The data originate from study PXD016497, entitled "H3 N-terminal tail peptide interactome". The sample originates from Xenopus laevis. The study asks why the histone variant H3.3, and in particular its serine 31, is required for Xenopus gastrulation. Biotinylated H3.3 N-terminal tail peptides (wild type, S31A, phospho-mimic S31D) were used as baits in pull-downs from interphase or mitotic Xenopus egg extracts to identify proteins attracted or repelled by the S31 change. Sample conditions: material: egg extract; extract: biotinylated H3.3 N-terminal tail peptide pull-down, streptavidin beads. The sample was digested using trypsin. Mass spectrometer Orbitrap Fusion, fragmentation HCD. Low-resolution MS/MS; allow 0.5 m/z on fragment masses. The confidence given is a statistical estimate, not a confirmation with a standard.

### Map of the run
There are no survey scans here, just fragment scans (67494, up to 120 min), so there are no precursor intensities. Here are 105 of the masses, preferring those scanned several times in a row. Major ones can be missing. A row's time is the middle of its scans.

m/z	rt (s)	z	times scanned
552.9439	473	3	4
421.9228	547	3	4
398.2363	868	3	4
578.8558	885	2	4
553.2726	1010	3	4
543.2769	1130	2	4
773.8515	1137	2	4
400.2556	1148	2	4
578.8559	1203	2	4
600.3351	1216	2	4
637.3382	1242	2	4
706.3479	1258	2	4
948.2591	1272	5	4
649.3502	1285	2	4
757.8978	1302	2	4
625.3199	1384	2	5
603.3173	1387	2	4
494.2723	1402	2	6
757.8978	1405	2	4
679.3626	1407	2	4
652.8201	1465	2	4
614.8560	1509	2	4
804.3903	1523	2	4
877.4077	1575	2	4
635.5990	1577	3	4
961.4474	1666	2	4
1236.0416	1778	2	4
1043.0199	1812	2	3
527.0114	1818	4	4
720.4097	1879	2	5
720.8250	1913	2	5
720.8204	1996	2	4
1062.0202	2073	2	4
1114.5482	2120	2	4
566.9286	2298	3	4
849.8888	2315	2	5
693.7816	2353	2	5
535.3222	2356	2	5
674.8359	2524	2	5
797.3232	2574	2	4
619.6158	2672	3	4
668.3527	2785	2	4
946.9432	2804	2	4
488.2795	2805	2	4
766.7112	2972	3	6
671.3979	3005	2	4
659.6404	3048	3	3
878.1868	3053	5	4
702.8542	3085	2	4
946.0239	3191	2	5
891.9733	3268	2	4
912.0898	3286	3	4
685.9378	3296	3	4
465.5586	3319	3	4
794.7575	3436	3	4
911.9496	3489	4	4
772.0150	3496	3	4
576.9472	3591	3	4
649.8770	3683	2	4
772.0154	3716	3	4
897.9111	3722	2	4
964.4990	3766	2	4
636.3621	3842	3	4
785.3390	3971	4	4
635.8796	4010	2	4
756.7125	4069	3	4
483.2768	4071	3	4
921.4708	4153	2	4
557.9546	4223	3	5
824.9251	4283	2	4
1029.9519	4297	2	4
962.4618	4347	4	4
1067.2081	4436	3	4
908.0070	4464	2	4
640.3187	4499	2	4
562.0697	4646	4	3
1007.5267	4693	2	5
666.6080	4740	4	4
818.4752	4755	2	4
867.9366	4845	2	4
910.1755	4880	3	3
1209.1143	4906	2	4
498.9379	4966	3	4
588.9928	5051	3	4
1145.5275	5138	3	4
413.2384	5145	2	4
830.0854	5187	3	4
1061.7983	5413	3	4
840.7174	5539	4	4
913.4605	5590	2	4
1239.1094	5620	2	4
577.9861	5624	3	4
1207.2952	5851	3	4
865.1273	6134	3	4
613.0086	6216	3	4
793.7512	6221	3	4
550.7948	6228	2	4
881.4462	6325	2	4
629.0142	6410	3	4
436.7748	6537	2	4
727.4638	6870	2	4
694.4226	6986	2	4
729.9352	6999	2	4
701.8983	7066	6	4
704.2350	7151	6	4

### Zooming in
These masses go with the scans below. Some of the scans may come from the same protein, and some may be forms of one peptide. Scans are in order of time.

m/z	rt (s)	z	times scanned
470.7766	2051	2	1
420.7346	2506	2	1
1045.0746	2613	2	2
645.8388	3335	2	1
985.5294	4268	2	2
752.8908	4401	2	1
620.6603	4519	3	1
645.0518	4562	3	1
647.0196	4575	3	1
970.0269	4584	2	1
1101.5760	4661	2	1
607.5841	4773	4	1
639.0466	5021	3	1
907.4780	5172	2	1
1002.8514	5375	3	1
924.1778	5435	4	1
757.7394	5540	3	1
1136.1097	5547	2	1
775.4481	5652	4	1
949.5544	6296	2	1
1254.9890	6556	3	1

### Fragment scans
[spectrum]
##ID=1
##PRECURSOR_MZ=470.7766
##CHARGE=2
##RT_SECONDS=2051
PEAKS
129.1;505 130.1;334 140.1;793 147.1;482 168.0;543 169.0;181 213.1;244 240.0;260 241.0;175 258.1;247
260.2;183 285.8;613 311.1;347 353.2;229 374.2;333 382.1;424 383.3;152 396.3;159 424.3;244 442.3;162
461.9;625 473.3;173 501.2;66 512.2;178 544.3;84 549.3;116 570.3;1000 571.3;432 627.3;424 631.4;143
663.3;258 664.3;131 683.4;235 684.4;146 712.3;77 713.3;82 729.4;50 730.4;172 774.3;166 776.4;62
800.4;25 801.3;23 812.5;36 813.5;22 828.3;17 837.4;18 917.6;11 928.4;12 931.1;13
First choice: QELPVNLK
Assignment confidence: 98%
Protein: Cytosolic non-specific dipeptidase (cndp2.L, Q6DJK5)
Labelled peaks:
147.1,y1
260.2,y2
374.2,y3
473.3,y4
570.3,y5
285.8,y5++
683.4,y6
812.5,y7
258.1,b2
129.1,y1-H2O
240.0,b2-H2O
353.2,b3-H2O
549.3,b5-H2O
663.3,b6-H2O
776.4,b7-H2O
461.9,precursor-H2O++
571.3,y5 isotope
813.5,y7 isotope

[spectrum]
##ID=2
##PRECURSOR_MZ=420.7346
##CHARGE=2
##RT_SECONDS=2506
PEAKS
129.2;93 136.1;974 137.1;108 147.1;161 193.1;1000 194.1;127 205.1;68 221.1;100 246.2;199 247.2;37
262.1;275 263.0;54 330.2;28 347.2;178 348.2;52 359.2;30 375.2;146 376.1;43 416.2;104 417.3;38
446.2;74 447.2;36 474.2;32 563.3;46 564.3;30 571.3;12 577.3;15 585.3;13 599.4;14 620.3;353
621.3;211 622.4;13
First choice: GYGFGLVK
Assignment confidence: 95%
Protein: Non-selective voltage-gated ion channel VDAC2 (vdac2, P81004)
Labelled peaks:
147.1,y1
246.2,y2
359.2,y3
416.2,y4
563.3,y5
620.3,y6
221.1,b2
577.3,b6-H2O
193.1,a2
136.1,immonium Y
417.3,y4 isotope

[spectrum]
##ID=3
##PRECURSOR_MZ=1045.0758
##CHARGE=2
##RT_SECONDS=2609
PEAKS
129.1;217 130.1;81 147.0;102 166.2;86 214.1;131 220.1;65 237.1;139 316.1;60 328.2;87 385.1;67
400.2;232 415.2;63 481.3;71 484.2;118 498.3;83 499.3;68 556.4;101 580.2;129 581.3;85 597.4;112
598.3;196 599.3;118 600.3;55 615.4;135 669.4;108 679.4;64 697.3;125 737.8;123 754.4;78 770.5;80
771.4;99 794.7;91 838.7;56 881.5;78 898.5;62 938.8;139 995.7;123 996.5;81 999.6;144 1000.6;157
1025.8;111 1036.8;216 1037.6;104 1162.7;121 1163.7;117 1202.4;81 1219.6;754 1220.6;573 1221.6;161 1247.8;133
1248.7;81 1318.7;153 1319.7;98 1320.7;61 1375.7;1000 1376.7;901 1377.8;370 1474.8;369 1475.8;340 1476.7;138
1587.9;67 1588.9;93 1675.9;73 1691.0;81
First choice: VNNSSLVGVGYTQTLRPGVK
Assignment confidence: 99%
Protein: Non-selective voltage-gated ion channel VDAC2 (vdac2, P81004)
Labelled peaks:
147.0,y1
400.2,y4
556.4,y5
669.4,y6
770.5,y7
898.5,y8
999.6,y9
1162.7,y10
1219.6,y11
1318.7,y12
1375.7,y13
1474.8,y14
1587.9,y15
794.7,y15++
938.8,y18++
995.7,y19++
214.1,b2
328.2,b3
415.2,b4
615.4,b6
771.4,b8
129.1,y1-H2O
679.4,y13-H2O++
484.2,b5-H2O
597.4,b6-H2O
598.3,b6-NH3
697.3,b7-NH3
754.4,b8-NH3
1220.6,y11 isotope
1376.7,y13 isotope
1475.8,y14 isotope

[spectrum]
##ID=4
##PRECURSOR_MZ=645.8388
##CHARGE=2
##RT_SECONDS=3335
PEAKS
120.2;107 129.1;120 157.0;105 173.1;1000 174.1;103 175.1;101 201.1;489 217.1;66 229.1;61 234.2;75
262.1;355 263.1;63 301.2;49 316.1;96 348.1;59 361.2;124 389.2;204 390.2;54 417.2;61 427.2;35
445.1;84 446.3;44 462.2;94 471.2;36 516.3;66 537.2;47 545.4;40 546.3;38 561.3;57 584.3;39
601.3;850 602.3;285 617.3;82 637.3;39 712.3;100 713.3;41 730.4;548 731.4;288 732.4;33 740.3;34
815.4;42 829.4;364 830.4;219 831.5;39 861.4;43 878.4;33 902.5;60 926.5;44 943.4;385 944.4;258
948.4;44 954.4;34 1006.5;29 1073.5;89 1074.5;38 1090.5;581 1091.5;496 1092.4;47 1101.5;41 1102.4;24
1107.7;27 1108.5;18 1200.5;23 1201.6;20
First choice: TVFNVEPDLTR
Assignment confidence: 99%
Protein: Cytosolic non-specific dipeptidase (cndp2.L, Q6DJK5)
Labelled peaks:
175.1,y1
389.2,y3
601.3,y5
301.2,y5++
730.4,y6
829.4,y7
943.4,y8
1090.5,y9
201.1,b2
348.1,b3
462.2,b4
561.3,b5
902.5,b8
157.0,y1-H2O
584.3,y5-NH3
712.3,y6-H2O
926.5,y8-NH3
1073.5,y9-NH3
445.1,b4-NH3
173.1,a2
120.2,immonium F
390.2,y3 isotope
602.3,y5 isotope
731.4,y6 isotope
830.4,y7 isotope
944.4,y8 isotope
1074.5,y9-NH3 isotope
1091.5,y9 isotope

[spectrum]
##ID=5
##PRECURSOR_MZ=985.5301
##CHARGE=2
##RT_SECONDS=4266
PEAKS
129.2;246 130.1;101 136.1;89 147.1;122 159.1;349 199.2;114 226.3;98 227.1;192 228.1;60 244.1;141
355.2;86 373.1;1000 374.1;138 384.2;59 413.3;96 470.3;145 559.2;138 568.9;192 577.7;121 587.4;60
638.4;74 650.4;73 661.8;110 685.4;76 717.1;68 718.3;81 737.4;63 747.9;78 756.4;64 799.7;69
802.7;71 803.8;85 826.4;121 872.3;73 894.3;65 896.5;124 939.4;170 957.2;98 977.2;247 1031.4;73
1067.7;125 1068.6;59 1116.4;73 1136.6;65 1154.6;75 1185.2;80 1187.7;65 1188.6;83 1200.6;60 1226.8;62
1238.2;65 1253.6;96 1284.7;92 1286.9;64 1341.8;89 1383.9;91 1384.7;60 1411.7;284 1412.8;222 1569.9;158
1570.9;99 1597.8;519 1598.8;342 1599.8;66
First choice: RLAEWVAIQSVSAWPEK
Assignment confidence: 99%
Protein: Cytosolic non-specific dipeptidase (cndp2.L, Q6DJK5)
Labelled peaks:
147.1,y1
373.1,y3
559.2,y4
1031.4,y9
470.3,b4
826.4,b7
939.4,b8
1067.7,b9
1154.6,b10
577.7,b10++
1253.6,b11
1411.7,b13
1597.8,b14
355.2,y3-H2O
638.4,b5-H2O
737.4,b6-H2O
1136.6,b10-H2O
129.2,a1
1569.9,a14
159.1,immonium W
374.1,y3 isotope
1068.6,b9 isotope
1412.8,b13 isotope
1598.8,b14 isotope

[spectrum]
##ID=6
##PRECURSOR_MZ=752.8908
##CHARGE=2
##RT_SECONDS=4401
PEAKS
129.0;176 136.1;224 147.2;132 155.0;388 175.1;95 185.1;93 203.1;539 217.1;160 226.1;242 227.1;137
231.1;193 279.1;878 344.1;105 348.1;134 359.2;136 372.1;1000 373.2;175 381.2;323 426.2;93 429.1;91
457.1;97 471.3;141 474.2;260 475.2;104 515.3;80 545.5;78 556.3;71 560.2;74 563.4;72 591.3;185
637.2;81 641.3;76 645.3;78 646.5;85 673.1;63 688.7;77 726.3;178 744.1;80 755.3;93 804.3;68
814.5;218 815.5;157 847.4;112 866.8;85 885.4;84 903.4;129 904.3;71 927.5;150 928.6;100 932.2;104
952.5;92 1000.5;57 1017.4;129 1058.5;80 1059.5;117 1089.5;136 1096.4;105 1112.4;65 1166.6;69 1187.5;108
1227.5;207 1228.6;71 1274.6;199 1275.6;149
First choice: VMSEMLTELVPQK
Assignment confidence: 99%
Protein: Target of Myb protein 1 (XELAEV_18025685mg, A0A974HM24)
Labelled peaks:
147.2,y1
372.1,y3
471.3,y4
814.5,y7
927.5,y8
1058.5,y9
1187.5,y10
1274.6,y11
231.1,b2
129.0,y1-H2O
429.1,b4-H2O
560.2,b5-H2O
903.4,b8-H2O
203.1,a2
744.1,precursor-H2O++
373.2,y3 isotope
928.6,y8 isotope
1275.6,y11 isotope

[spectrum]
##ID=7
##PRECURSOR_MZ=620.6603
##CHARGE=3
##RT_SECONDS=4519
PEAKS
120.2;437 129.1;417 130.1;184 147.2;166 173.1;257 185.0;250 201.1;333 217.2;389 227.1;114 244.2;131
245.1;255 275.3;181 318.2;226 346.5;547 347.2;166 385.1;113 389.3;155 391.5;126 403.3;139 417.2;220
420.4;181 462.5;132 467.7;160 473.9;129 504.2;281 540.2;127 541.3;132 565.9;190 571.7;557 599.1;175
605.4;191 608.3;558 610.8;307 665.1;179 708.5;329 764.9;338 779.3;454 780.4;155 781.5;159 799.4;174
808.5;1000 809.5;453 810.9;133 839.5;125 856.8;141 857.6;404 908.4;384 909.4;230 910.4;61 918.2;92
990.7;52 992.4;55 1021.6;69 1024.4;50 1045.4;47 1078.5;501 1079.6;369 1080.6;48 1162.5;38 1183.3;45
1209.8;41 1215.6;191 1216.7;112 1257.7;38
First choice: FPSLSLHGIEGAFSAAGAK
Assignment confidence: 99%
Protein: Cytosolic non-specific dipeptidase (cndp2.L, Q6DJK5)
Labelled peaks:
147.2,y1
275.3,y3
417.2,y5
504.2,y6
779.3,y9
908.4,y10
1021.6,y11
1078.5,y12
540.2,y12++
1215.6,y13
608.3,y13++
665.1,y14++
708.5,y15++
764.9,y16++
808.5,y17++
571.7,y18+++
245.1,b2
839.5,b8
420.4,b8++
541.3,b10++
605.4,b12++
857.6,b18++
129.1,y1-H2O
201.1,y2-NH3
799.4,y17-H2O++
227.1,b2-H2O
467.7,b9-H2O++
217.2,a2
120.2,immonium F
780.4,y9 isotope
909.4,y10 isotope
1079.6,y12 isotope
1216.7,y13 isotope

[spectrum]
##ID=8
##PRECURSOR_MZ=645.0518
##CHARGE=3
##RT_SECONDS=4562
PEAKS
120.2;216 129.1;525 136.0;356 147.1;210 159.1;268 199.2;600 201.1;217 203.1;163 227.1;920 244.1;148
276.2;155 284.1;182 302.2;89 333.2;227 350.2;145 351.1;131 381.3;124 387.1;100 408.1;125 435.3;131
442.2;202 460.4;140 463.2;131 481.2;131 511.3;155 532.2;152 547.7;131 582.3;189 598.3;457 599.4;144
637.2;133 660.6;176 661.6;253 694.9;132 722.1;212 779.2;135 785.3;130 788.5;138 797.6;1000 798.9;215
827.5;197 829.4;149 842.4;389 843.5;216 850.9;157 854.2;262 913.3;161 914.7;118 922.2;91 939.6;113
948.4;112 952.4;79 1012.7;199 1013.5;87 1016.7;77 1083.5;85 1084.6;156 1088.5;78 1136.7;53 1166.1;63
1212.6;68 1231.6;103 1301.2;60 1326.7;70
First choice: ILIPGINEAVAPVLKEEK
Assignment confidence: 99%
Protein: Cytosolic non-specific dipeptidase (cndp2.L, Q6DJK5)
Labelled peaks:
147.1,y1
276.2,y2
203.1,y3++
842.4,y7
1012.7,y9
1083.5,y10
1212.6,y11
1326.7,y12
797.6,y15++
532.2,y15+++
854.2,y16++
227.1,b2
511.3,b10++
829.4,b16++
129.1,y1-H2O
387.1,y3-H2O
788.5,y15-H2O++
199.2,a2
598.3,y11-H2O++ or y11-NH3++
843.5,y7 isotope
1013.5,y9 isotope

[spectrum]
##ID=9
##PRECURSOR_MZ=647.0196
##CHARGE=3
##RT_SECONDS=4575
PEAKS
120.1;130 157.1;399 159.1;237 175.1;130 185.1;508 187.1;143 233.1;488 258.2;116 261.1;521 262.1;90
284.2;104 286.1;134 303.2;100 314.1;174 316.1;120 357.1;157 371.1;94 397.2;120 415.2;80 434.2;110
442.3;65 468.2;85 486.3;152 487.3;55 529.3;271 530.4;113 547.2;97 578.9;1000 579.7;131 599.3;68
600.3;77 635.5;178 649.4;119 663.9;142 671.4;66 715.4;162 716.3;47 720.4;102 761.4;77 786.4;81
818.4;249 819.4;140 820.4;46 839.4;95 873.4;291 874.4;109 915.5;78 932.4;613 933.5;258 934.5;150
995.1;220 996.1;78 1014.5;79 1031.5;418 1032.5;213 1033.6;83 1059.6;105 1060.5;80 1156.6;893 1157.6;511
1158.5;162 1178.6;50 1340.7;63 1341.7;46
First choice: LAEWVAIPSVSAWPEKR
Assignment confidence: 99%
Protein: a variant or close relative of Cytosolic non-specific dipeptidase (cndp2.L, Q6DJK5)
Labelled peaks:
175.1,y1
303.2,y2
529.3,y4
715.4,y5
786.4,y6
873.4,y7
1059.6,y9
1156.6,y10
578.9,y10++
635.5,y11++
1340.7,y12
671.4,y12++
720.4,y13++
185.1,b2
314.1,b3
599.3,b5
415.2,y3-NH3
157.1,a2 or y1-H2O
286.1,a3 or y2-NH3
159.1,immonium W
716.3,y5 isotope
874.4,y7 isotope
1060.5,y9 isotope
1157.6,y10 isotope
1341.7,y12 isotope

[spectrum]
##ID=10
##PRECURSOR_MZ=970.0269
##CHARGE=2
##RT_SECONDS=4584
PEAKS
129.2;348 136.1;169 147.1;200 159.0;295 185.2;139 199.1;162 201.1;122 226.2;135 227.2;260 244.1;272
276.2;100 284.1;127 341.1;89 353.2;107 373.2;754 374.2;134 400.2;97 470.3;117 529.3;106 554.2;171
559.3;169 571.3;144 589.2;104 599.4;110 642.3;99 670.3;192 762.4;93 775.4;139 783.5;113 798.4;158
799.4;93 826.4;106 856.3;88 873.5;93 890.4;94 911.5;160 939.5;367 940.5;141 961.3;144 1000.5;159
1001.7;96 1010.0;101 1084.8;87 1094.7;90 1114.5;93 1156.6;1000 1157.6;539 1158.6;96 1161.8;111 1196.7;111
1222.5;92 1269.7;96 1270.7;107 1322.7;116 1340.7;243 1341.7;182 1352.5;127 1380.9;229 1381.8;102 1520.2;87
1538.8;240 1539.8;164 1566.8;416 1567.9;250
First choice: RLAEWVAIPSVSAWPEK
Assignment confidence: 99%
Protein: a variant or close relative of Cytosolic non-specific dipeptidase (cndp2.L, Q6DJK5)
Labelled peaks:
147.1,y1
276.2,y2
373.2,y3
559.3,y4
1000.5,y9
642.3,y12++
341.1,b3
470.3,b4
939.5,b8
1380.9,b13
1566.8,b14
129.2,a1
911.5,a8
1538.8,a14
798.4,a7 or y7-H2O
826.4,b7 or y15-H2O++
961.3,precursor-H2O++
159.0,immonium W
374.2,y3 isotope
940.5,b8 isotope
1001.7,y9 isotope
1381.8,b13 isotope
1567.9,b14 isotope

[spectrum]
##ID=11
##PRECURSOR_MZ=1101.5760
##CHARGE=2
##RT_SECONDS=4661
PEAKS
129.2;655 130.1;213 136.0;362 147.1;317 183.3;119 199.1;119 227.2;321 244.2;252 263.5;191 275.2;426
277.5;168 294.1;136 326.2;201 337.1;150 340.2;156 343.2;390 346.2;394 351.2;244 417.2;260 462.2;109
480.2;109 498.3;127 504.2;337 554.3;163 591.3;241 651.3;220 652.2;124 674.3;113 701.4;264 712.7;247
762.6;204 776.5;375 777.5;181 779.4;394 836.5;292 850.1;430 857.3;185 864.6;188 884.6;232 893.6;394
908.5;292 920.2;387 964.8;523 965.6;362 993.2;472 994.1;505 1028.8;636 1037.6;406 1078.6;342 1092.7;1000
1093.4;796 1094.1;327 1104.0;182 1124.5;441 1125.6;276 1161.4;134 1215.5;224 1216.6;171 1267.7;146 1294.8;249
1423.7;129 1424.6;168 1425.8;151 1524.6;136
Against scan 7, the neutral mass is about 342.18 Da heavier. The peaks in common include scan 7's y1, y3, y5, y6, y9, y10, y12 and y13. Shifted by that mass, divided by the ion's charge: that scan's b8++ to 591.3 (b10++ here), b12++ to 776.5 (b14++ here), b18++ to 1028.8 (b20++ here).
First choice: WRFPSLSLHGIEGAFSAAGAK
Assignment confidence: 99%
Protein: Cytosolic non-specific dipeptidase (cndp2.L, Q6DJK5)
Labelled peaks:
147.1,y1
275.2,y3
346.2,y4
417.2,y5
504.2,y6
651.3,y7
779.4,y9
908.5,y10
1078.6,y12
1215.5,y13
343.2,b2
674.3,b5
1124.5,b9
591.3,b10++
1294.8,b11
1423.7,b12
776.5,b14++
850.1,b15++
893.6,b16++
964.8,b18++
993.2,b19++
1028.8,b20++
129.2,y1-H2O
326.2,b2-NH3
462.2,a3
857.3,b7-NH3 or y18++
1092.7,precursor-H2O++
652.2,y7 isotope
1125.6,b9 isotope
1216.6,y13 isotope

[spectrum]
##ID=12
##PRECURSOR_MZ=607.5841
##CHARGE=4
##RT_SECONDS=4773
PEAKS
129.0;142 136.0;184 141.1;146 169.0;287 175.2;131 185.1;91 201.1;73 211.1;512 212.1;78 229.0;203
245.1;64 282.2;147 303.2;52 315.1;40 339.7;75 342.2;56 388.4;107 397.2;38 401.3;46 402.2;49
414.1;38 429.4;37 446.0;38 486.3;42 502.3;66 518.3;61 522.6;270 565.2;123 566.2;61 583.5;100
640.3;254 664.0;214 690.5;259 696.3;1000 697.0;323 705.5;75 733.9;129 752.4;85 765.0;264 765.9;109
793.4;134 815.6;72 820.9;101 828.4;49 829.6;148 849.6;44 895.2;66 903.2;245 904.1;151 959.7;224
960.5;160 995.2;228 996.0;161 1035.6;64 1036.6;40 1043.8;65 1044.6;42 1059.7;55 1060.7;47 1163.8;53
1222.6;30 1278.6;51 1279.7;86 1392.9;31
First choice: (+42.01)-SVLPALFEHIDKNQDLYVKR
Assignment confidence: 99%
Protein: a variant or close relative of Cytosolic non-specific dipeptidase (cndp2.L, Q6DJK5)
Labelled peaks:
175.2,y1
303.2,y2
402.2,y3
565.2,y4
339.7,y5++
793.4,y6
397.2,y6++
1035.6,y8
518.3,y8++
1163.8,y9
1278.6,y10
765.0,y12++
829.6,y13++
903.2,y14++
959.7,y15++
995.2,y16++
664.0,y16+++
1043.8,y17++
733.9,y18+++
229.0,b2
342.2,b3
1392.9,b12
697.0,b12++
211.1,b2-H2O
752.4,b7-H2O
201.1,a2
640.3,y10++ or y15+++
696.3,y11++ or y17+++
136.0,immonium Y
566.2,y4 isotope

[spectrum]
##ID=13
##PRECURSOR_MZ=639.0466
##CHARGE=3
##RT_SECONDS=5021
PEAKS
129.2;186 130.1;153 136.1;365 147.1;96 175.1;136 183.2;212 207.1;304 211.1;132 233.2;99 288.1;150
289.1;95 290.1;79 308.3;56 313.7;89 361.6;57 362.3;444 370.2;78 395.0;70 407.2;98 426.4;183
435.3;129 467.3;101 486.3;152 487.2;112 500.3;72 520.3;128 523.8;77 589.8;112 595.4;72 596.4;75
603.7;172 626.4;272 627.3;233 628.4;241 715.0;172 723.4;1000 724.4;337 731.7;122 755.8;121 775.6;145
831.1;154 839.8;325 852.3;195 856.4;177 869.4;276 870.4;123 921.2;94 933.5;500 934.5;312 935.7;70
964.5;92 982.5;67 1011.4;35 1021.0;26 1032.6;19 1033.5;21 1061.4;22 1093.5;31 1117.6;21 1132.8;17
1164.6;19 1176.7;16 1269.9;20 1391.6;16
First choice: QKLPDGTEIPLPPVILGK
Assignment confidence: 99%
Protein: Cytosolic non-specific dipeptidase (cndp2.L, Q6DJK5)
Labelled peaks:
147.1,y1
626.4,y6
313.7,y6++
723.4,y7
362.3,y7++
933.5,y9
523.8,y10++
596.4,y17+++
370.2,b3
869.4,b8
435.3,b8++
982.5,b9
856.4,b16++
852.3,b8-NH3
964.5,b9-H2O
1061.4,b10-H2O
129.2,b2++ or y1-H2O
467.3,b4 or y9++
724.4,y7 isotope
870.4,b8 isotope
934.5,y9 isotope

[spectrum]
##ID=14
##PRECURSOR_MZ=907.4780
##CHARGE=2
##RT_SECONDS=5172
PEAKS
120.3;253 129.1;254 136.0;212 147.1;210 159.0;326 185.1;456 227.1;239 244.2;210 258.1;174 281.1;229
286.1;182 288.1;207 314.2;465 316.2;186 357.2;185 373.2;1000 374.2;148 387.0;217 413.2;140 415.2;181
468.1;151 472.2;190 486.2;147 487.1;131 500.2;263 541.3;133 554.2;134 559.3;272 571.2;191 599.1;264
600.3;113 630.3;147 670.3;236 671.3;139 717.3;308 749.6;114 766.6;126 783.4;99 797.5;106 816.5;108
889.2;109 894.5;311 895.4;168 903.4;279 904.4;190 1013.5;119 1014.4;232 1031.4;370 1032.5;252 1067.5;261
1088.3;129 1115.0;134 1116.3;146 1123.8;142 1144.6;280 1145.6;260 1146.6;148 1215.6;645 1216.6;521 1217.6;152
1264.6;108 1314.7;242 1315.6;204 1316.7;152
Relative to scan 5, this peptide measures about 156.10 Da lighter. Recurring here: that scan's y1, y3, y4 and y9. Shifted by that mass: that scan's b4 to 314.2 (b3 here), b7 to 670.3 (b6 here), b8 to 783.4 (b7 here).
First choice: LAEWVAIQSVSAWPEK
Assignment confidence: 99%
Protein: Cytosolic non-specific dipeptidase (cndp2.L, Q6DJK5)
Labelled peaks:
147.1,y1
373.2,y3
559.3,y4
630.3,y5
717.3,y6
816.5,y7
903.4,y8
1031.4,y9
1144.6,y10
1215.6,y11
1314.7,y12
185.1,b2
314.2,b3
500.2,b4
670.3,b6
783.4,b7
129.1,y1-H2O
258.1,y2-H2O
541.3,y4-H2O
1013.5,y9-H2O
894.5,b8-NH3
286.1,a3
472.2,a4
571.2,a5
159.0,immonium W
374.2,y3 isotope
895.4,b8-NH3 isotope
904.4,y8 isotope
1032.5,y9 isotope
1216.6,y11 isotope
1315.6,y12 isotope

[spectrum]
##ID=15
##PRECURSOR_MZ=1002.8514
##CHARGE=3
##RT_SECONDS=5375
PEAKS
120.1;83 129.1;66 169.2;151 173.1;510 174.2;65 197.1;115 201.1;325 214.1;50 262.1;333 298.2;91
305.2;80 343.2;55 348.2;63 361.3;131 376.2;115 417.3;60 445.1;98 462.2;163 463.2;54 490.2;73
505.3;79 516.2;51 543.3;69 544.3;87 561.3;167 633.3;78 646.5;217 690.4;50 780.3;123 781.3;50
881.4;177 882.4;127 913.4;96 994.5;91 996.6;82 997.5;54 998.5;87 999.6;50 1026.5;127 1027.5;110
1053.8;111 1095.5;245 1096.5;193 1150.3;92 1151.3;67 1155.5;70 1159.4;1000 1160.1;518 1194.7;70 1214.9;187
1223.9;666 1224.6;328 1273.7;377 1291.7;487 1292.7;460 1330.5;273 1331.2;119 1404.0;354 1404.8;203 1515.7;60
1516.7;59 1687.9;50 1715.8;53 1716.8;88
Compared with scan 4, this peptide measures about 1715.87 Da heavier. Shared peaks include that scan's b2, b3, b4 and b5. Moved by the same mass, divided by the ion's charge: scan 4's y5++ to 1159.4 (y22++ here).
First choice: TVFNVEPDLTREGGSIPVTLTFQEATGK
Assignment confidence: 99%
Protein: Cytosolic non-specific dipeptidase (cndp2.L, Q6DJK5)
Labelled peaks:
305.2,y3
376.2,y4
505.3,y5
633.3,y6
780.3,y7
881.4,y8
994.5,y9
1095.5,y10
1194.7,y11
1291.7,y12
646.5,y12++
1404.8,y13
996.6,y19++
1159.4,y22++
1223.9,y23++
1330.5,y25++
1404.0,y26++
201.1,b2
348.2,b3
462.2,b4
561.3,b5
690.4,b6
1515.7,b14
1715.8,b16
129.1,y1-H2O
1716.8,y17-H2O
445.1,b4-NH3
543.3,b5-H2O
544.3,b5-NH3
173.1,a2
1687.9,a16
120.1,immonium F
463.2,b4 isotope
781.3,y7 isotope
882.4,y8 isotope
1096.5,y10 isotope
1292.7,y12 isotope
1516.7,b14 isotope

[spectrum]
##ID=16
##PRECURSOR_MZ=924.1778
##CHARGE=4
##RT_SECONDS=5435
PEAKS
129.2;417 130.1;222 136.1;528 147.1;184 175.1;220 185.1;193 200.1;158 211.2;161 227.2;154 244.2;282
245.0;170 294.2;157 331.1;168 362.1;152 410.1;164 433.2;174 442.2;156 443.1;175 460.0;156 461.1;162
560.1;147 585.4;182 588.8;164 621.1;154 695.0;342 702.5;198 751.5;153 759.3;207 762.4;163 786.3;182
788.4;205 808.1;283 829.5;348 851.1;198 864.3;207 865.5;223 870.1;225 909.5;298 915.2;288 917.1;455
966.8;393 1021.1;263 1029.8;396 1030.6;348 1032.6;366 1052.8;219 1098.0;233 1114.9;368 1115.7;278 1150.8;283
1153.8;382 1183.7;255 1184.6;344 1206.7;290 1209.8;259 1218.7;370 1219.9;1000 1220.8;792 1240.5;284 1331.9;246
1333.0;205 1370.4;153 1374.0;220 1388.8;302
First choice: ATDGSLRSEDWGLNMEVCDIINETEEGPKDTIR
Assignment confidence: 99%
Protein: Target of Myb protein 1 (XELAEV_18025685mg, A0A974HM24)
Labelled peaks:
175.1,y1
751.5,y13++
808.1,y14++
917.1,y16++
966.8,y17++
1331.9,y23++
788.4,b8
1032.6,b10
1218.7,b11
695.0,b13++ or y12++
1153.8,y20++ or b21++
1388.8,y12 or b13

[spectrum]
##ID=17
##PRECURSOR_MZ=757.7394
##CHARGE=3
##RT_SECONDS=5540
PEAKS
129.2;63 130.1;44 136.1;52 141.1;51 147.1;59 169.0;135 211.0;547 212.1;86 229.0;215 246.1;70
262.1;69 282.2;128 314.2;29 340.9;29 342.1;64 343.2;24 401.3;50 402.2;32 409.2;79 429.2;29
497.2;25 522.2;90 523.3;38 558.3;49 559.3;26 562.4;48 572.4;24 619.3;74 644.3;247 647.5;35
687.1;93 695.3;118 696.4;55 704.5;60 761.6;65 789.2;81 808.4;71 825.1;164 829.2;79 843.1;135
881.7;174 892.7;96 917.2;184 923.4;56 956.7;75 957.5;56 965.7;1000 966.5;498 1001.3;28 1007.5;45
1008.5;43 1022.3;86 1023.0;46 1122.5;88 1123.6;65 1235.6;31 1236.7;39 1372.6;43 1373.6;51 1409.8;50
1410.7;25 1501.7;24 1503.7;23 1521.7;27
Against scan 12, this peptide measures about 156.11 Da lighter. Recurring here: that scan's b2 and b3. Moved by the same mass: scan 12's y2 to 147.1 (y1 here), y3 to 246.1 (y2 here), y4 to 409.2 (y3 here), y9 to 1007.5 (y8 here), y10 to 1122.5 (y9 here).
First choice: (+42.01)-SVLPALFEHIDKNQDLYVK
Assignment confidence: 99%
Protein: a variant or close relative of Cytosolic non-specific dipeptidase (cndp2.L, Q6DJK5)
Labelled peaks:
147.1,y1
246.1,y2
409.2,y3
522.2,y4
1007.5,y8
1122.5,y9
1235.6,y10
1372.6,y11
687.1,y11++
1501.7,y12
825.1,y13++
881.7,y14++
917.2,y15++
965.7,y16++
644.3,y16+++
1022.3,y17++
229.0,b2
342.1,b3
619.3,y5-H2O
211.0,b2-H2O
314.2,a3
136.1,immonium Y
523.3,y4 isotope
1123.6,y9 isotope

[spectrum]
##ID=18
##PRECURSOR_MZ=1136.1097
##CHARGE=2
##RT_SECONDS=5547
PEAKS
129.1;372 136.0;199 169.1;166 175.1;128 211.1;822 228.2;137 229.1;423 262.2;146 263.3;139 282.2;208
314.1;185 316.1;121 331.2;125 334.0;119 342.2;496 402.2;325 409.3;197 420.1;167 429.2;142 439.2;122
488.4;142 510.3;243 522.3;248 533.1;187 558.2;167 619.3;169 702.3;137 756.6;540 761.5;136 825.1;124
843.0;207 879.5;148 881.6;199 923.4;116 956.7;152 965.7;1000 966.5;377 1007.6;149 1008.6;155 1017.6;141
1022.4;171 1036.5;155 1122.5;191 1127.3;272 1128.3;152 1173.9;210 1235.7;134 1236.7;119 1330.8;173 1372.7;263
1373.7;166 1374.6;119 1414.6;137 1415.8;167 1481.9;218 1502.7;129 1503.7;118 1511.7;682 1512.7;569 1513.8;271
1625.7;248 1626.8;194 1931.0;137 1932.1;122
Same neutral mass as scan 17, at another charge and at about the same time. Recurring here: that scan's y8, y9, y10, y11, y13++, y14++, y16++ and y17++.
First choice: (+42.01)-SVLPALFEHIDKNQDLYVK
Assignment confidence: 99%
Protein: a variant or close relative of Cytosolic non-specific dipeptidase (cndp2.L, Q6DJK5)
Labelled peaks:
409.3,y3
522.3,y4
879.5,y7
1007.6,y8
1122.5,y9
1235.7,y10
1372.7,y11
825.1,y13++
881.6,y14++
965.7,y16++
1022.4,y17++
229.1,b2
342.2,b3
439.2,b4
510.3,b5
1036.5,b9
129.1,y1-H2O
228.2,y2-H2O
619.3,y5-H2O
956.7,y16-H2O++
211.1,b2-H2O
314.1,a3
1127.3,precursor-H2O++
136.0,immonium Y
1236.7,y10 isotope
1373.7,y11 isotope

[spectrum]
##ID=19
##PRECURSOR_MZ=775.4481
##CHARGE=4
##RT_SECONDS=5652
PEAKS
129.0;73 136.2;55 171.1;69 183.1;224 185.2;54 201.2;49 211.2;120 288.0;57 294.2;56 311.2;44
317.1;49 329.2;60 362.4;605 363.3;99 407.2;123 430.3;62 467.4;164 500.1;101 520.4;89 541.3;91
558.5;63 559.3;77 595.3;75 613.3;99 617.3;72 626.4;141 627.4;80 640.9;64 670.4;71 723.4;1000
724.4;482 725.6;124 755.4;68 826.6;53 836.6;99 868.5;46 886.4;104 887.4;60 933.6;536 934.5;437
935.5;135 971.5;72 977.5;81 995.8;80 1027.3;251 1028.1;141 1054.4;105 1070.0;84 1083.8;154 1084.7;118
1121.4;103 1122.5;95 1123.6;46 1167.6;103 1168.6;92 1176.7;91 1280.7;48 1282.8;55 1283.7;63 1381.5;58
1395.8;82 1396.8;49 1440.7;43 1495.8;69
Against scan 13, the neutral mass is about 1183.65 Da heavier. Shared peaks include that scan's y6, y7, y7++ and y9. Shifted by that mass, divided by the ion's charge: scan 13's b8++ to 1027.3 (b20++ here).
First choice: LGGTTELVDIGKQKLPDGTEIPLPPVILGK
Assignment confidence: 90%
Protein: Cytosolic non-specific dipeptidase (cndp2.L, Q6DJK5)
Labelled peaks:
317.1,y3
626.4,y6
723.4,y7
362.4,y7++
836.6,y8
933.6,y9
467.4,y9++
995.8,y29+++
171.1,b2
329.2,b4
559.3,b6
886.4,b9
1440.7,b14
1027.3,b20++
1083.8,b21++
129.0,y1-H2O
311.2,b4-H2O
541.3,b6-H2O
868.5,b9-H2O
1167.6,b12-NH3
724.4,y7 isotope
887.4,b9 isotope
1168.6,b12-NH3 isotope

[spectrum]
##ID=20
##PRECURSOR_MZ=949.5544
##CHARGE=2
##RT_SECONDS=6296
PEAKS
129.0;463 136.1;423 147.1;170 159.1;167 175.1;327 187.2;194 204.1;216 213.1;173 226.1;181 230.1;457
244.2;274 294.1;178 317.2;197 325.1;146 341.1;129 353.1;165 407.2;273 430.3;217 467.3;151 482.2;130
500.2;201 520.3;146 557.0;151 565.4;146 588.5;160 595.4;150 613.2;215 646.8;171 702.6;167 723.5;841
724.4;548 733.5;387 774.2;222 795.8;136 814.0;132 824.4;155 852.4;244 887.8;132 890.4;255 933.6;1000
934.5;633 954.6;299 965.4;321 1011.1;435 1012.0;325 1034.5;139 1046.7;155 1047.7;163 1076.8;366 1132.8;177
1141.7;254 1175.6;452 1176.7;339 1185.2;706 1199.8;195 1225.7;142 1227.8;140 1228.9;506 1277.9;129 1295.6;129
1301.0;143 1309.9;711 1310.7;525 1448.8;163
Relative to scan 13, this peptide measures about 17.02 Da lighter. Shared peaks include scan 13's y1, y7 and y9. Moved by the same mass: scan 13's b3 to 353.1, b8 to 852.4, b9 to 965.4.
First choice: (-17.03)-QKLPDGTEIPLPPVILGK
Assignment confidence: 99%
Protein: Cytosolic non-specific dipeptidase (cndp2.L, Q6DJK5)
Labelled peaks:
147.1,y1
204.1,y2
317.2,y3
430.3,y4
723.5,y7
933.6,y9
467.3,y9++
1046.7,y10
1448.8,y14
353.1,b3
565.4,b5
852.4,b8
965.4,b9
129.0,y1-H2O
187.2,y2-NH3
325.1,a3
824.4,a8
1034.5,a10
588.5,y11++ or b11++
1175.6,y11 or b11
934.5,y9 isotope

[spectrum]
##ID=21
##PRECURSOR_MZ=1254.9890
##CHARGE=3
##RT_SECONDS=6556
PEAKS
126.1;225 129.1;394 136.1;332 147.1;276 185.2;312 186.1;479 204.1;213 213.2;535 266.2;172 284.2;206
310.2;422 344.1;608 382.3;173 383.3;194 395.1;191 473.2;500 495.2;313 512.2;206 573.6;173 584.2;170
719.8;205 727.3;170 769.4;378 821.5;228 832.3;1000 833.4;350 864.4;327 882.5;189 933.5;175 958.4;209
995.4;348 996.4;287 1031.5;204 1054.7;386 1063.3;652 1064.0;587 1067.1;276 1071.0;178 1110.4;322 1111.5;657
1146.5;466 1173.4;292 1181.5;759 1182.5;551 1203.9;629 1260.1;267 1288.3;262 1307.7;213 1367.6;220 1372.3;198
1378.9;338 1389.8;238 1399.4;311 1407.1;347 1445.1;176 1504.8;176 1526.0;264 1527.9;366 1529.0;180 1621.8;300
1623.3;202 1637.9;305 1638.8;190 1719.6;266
First choice: VLLPVSVEEYQVGQLFSVAEASKDNTGGGEGIEVLK at M+1
Assignment confidence: 85%
Protein: Phosphatidylinositol transfer protein, beta L homeolog (pitpnbl.L, Q7T0Q4)
Labelled peaks:
147.1,y1
958.4,y10
1054.7,y21++
1203.9,y24++
1527.9,y29++
1146.5,y33+++
213.2,b2
1637.9,b32++
129.1,y1-H2O
1389.8,y27-H2O++
185.2,a2
1111.5,y22++ or b10-H2O
1173.4,y12 or b22++
136.1,immonium Y

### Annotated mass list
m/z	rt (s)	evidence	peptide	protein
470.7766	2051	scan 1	QELPVNLK	cndp2.L
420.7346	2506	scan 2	GYGFGLVK	vdac2
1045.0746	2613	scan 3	VNNSSLVGVGYTQTLRPGVK	vdac2
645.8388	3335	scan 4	TVFNVEPDLTR	cndp2.L
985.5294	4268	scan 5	RLAEWVAIQSVSAWPEK	cndp2.L
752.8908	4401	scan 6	VMSEMLTELVPQK	Target of Myb protein 1 (A0A974HM24)
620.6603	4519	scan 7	FPSLSLHGIEGAFSAAGAK	cndp2.L
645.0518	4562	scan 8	ILIPGINEAVAPVLKEEK	cndp2.L
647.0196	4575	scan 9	LAEWVAIPSVSAWPEKR	a variant or close relative of cndp2.L
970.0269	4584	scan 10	RLAEWVAIPSVSAWPEK	a variant or close relative of cndp2.L
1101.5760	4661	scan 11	WRFPSLSLHGIEGAFSAAGAK	cndp2.L
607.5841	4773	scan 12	(+42.01)-SVLPALFEHIDKNQDLYVKR	a variant or close relative of cndp2.L
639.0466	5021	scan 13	QKLPDGTEIPLPPVILGK	cndp2.L
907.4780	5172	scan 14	LAEWVAIQSVSAWPEK	cndp2.L
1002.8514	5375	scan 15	TVFNVEPDLTREGGSIPVTLTFQEATGK	cndp2.L
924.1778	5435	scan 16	ATDGSLRSEDWGLNMEVCDIINETEEGPKDTIR	Target of Myb protein 1 (A0A974HM24)
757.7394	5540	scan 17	(+42.01)-SVLPALFEHIDKNQDLYVK	a variant or close relative of cndp2.L
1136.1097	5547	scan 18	(+42.01)-SVLPALFEHIDKNQDLYVK	a variant or close relative of cndp2.L
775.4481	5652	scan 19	LGGTTELVDIGKQKLPDGTEIPLPPVILGK	cndp2.L
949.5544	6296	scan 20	(-17.03)-QKLPDGTEIPLPPVILGK	cndp2.L
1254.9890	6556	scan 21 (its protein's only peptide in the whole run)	VLLPVSVEEYQVGQLFSVAEASKDNTGGGEGIEVLK at M+1	pitpnbl.L (rests on one peptide)

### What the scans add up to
- Scans 1, 4, 5, 7, 8, 9, 10, 11, 12, 13, 14, 15, 17, 18, 19 and 20: 14 peptides of Cytosolic non-specific dipeptidase (cndp2.L, Q6DJK5) or of its close relatives.
- Scans 2 and 3: 2 peptides of Non-selective voltage-gated ion channel VDAC2 (vdac2, P81004). These scans cover residues 20-27 and 236-255 of its 282 residues.
- Scans 6 and 16: 2 peptides of Target of Myb protein 1 (XELAEV_18025685mg, A0A974HM24). These scans cover residues 20-52 and 241-253 of its 528 residues.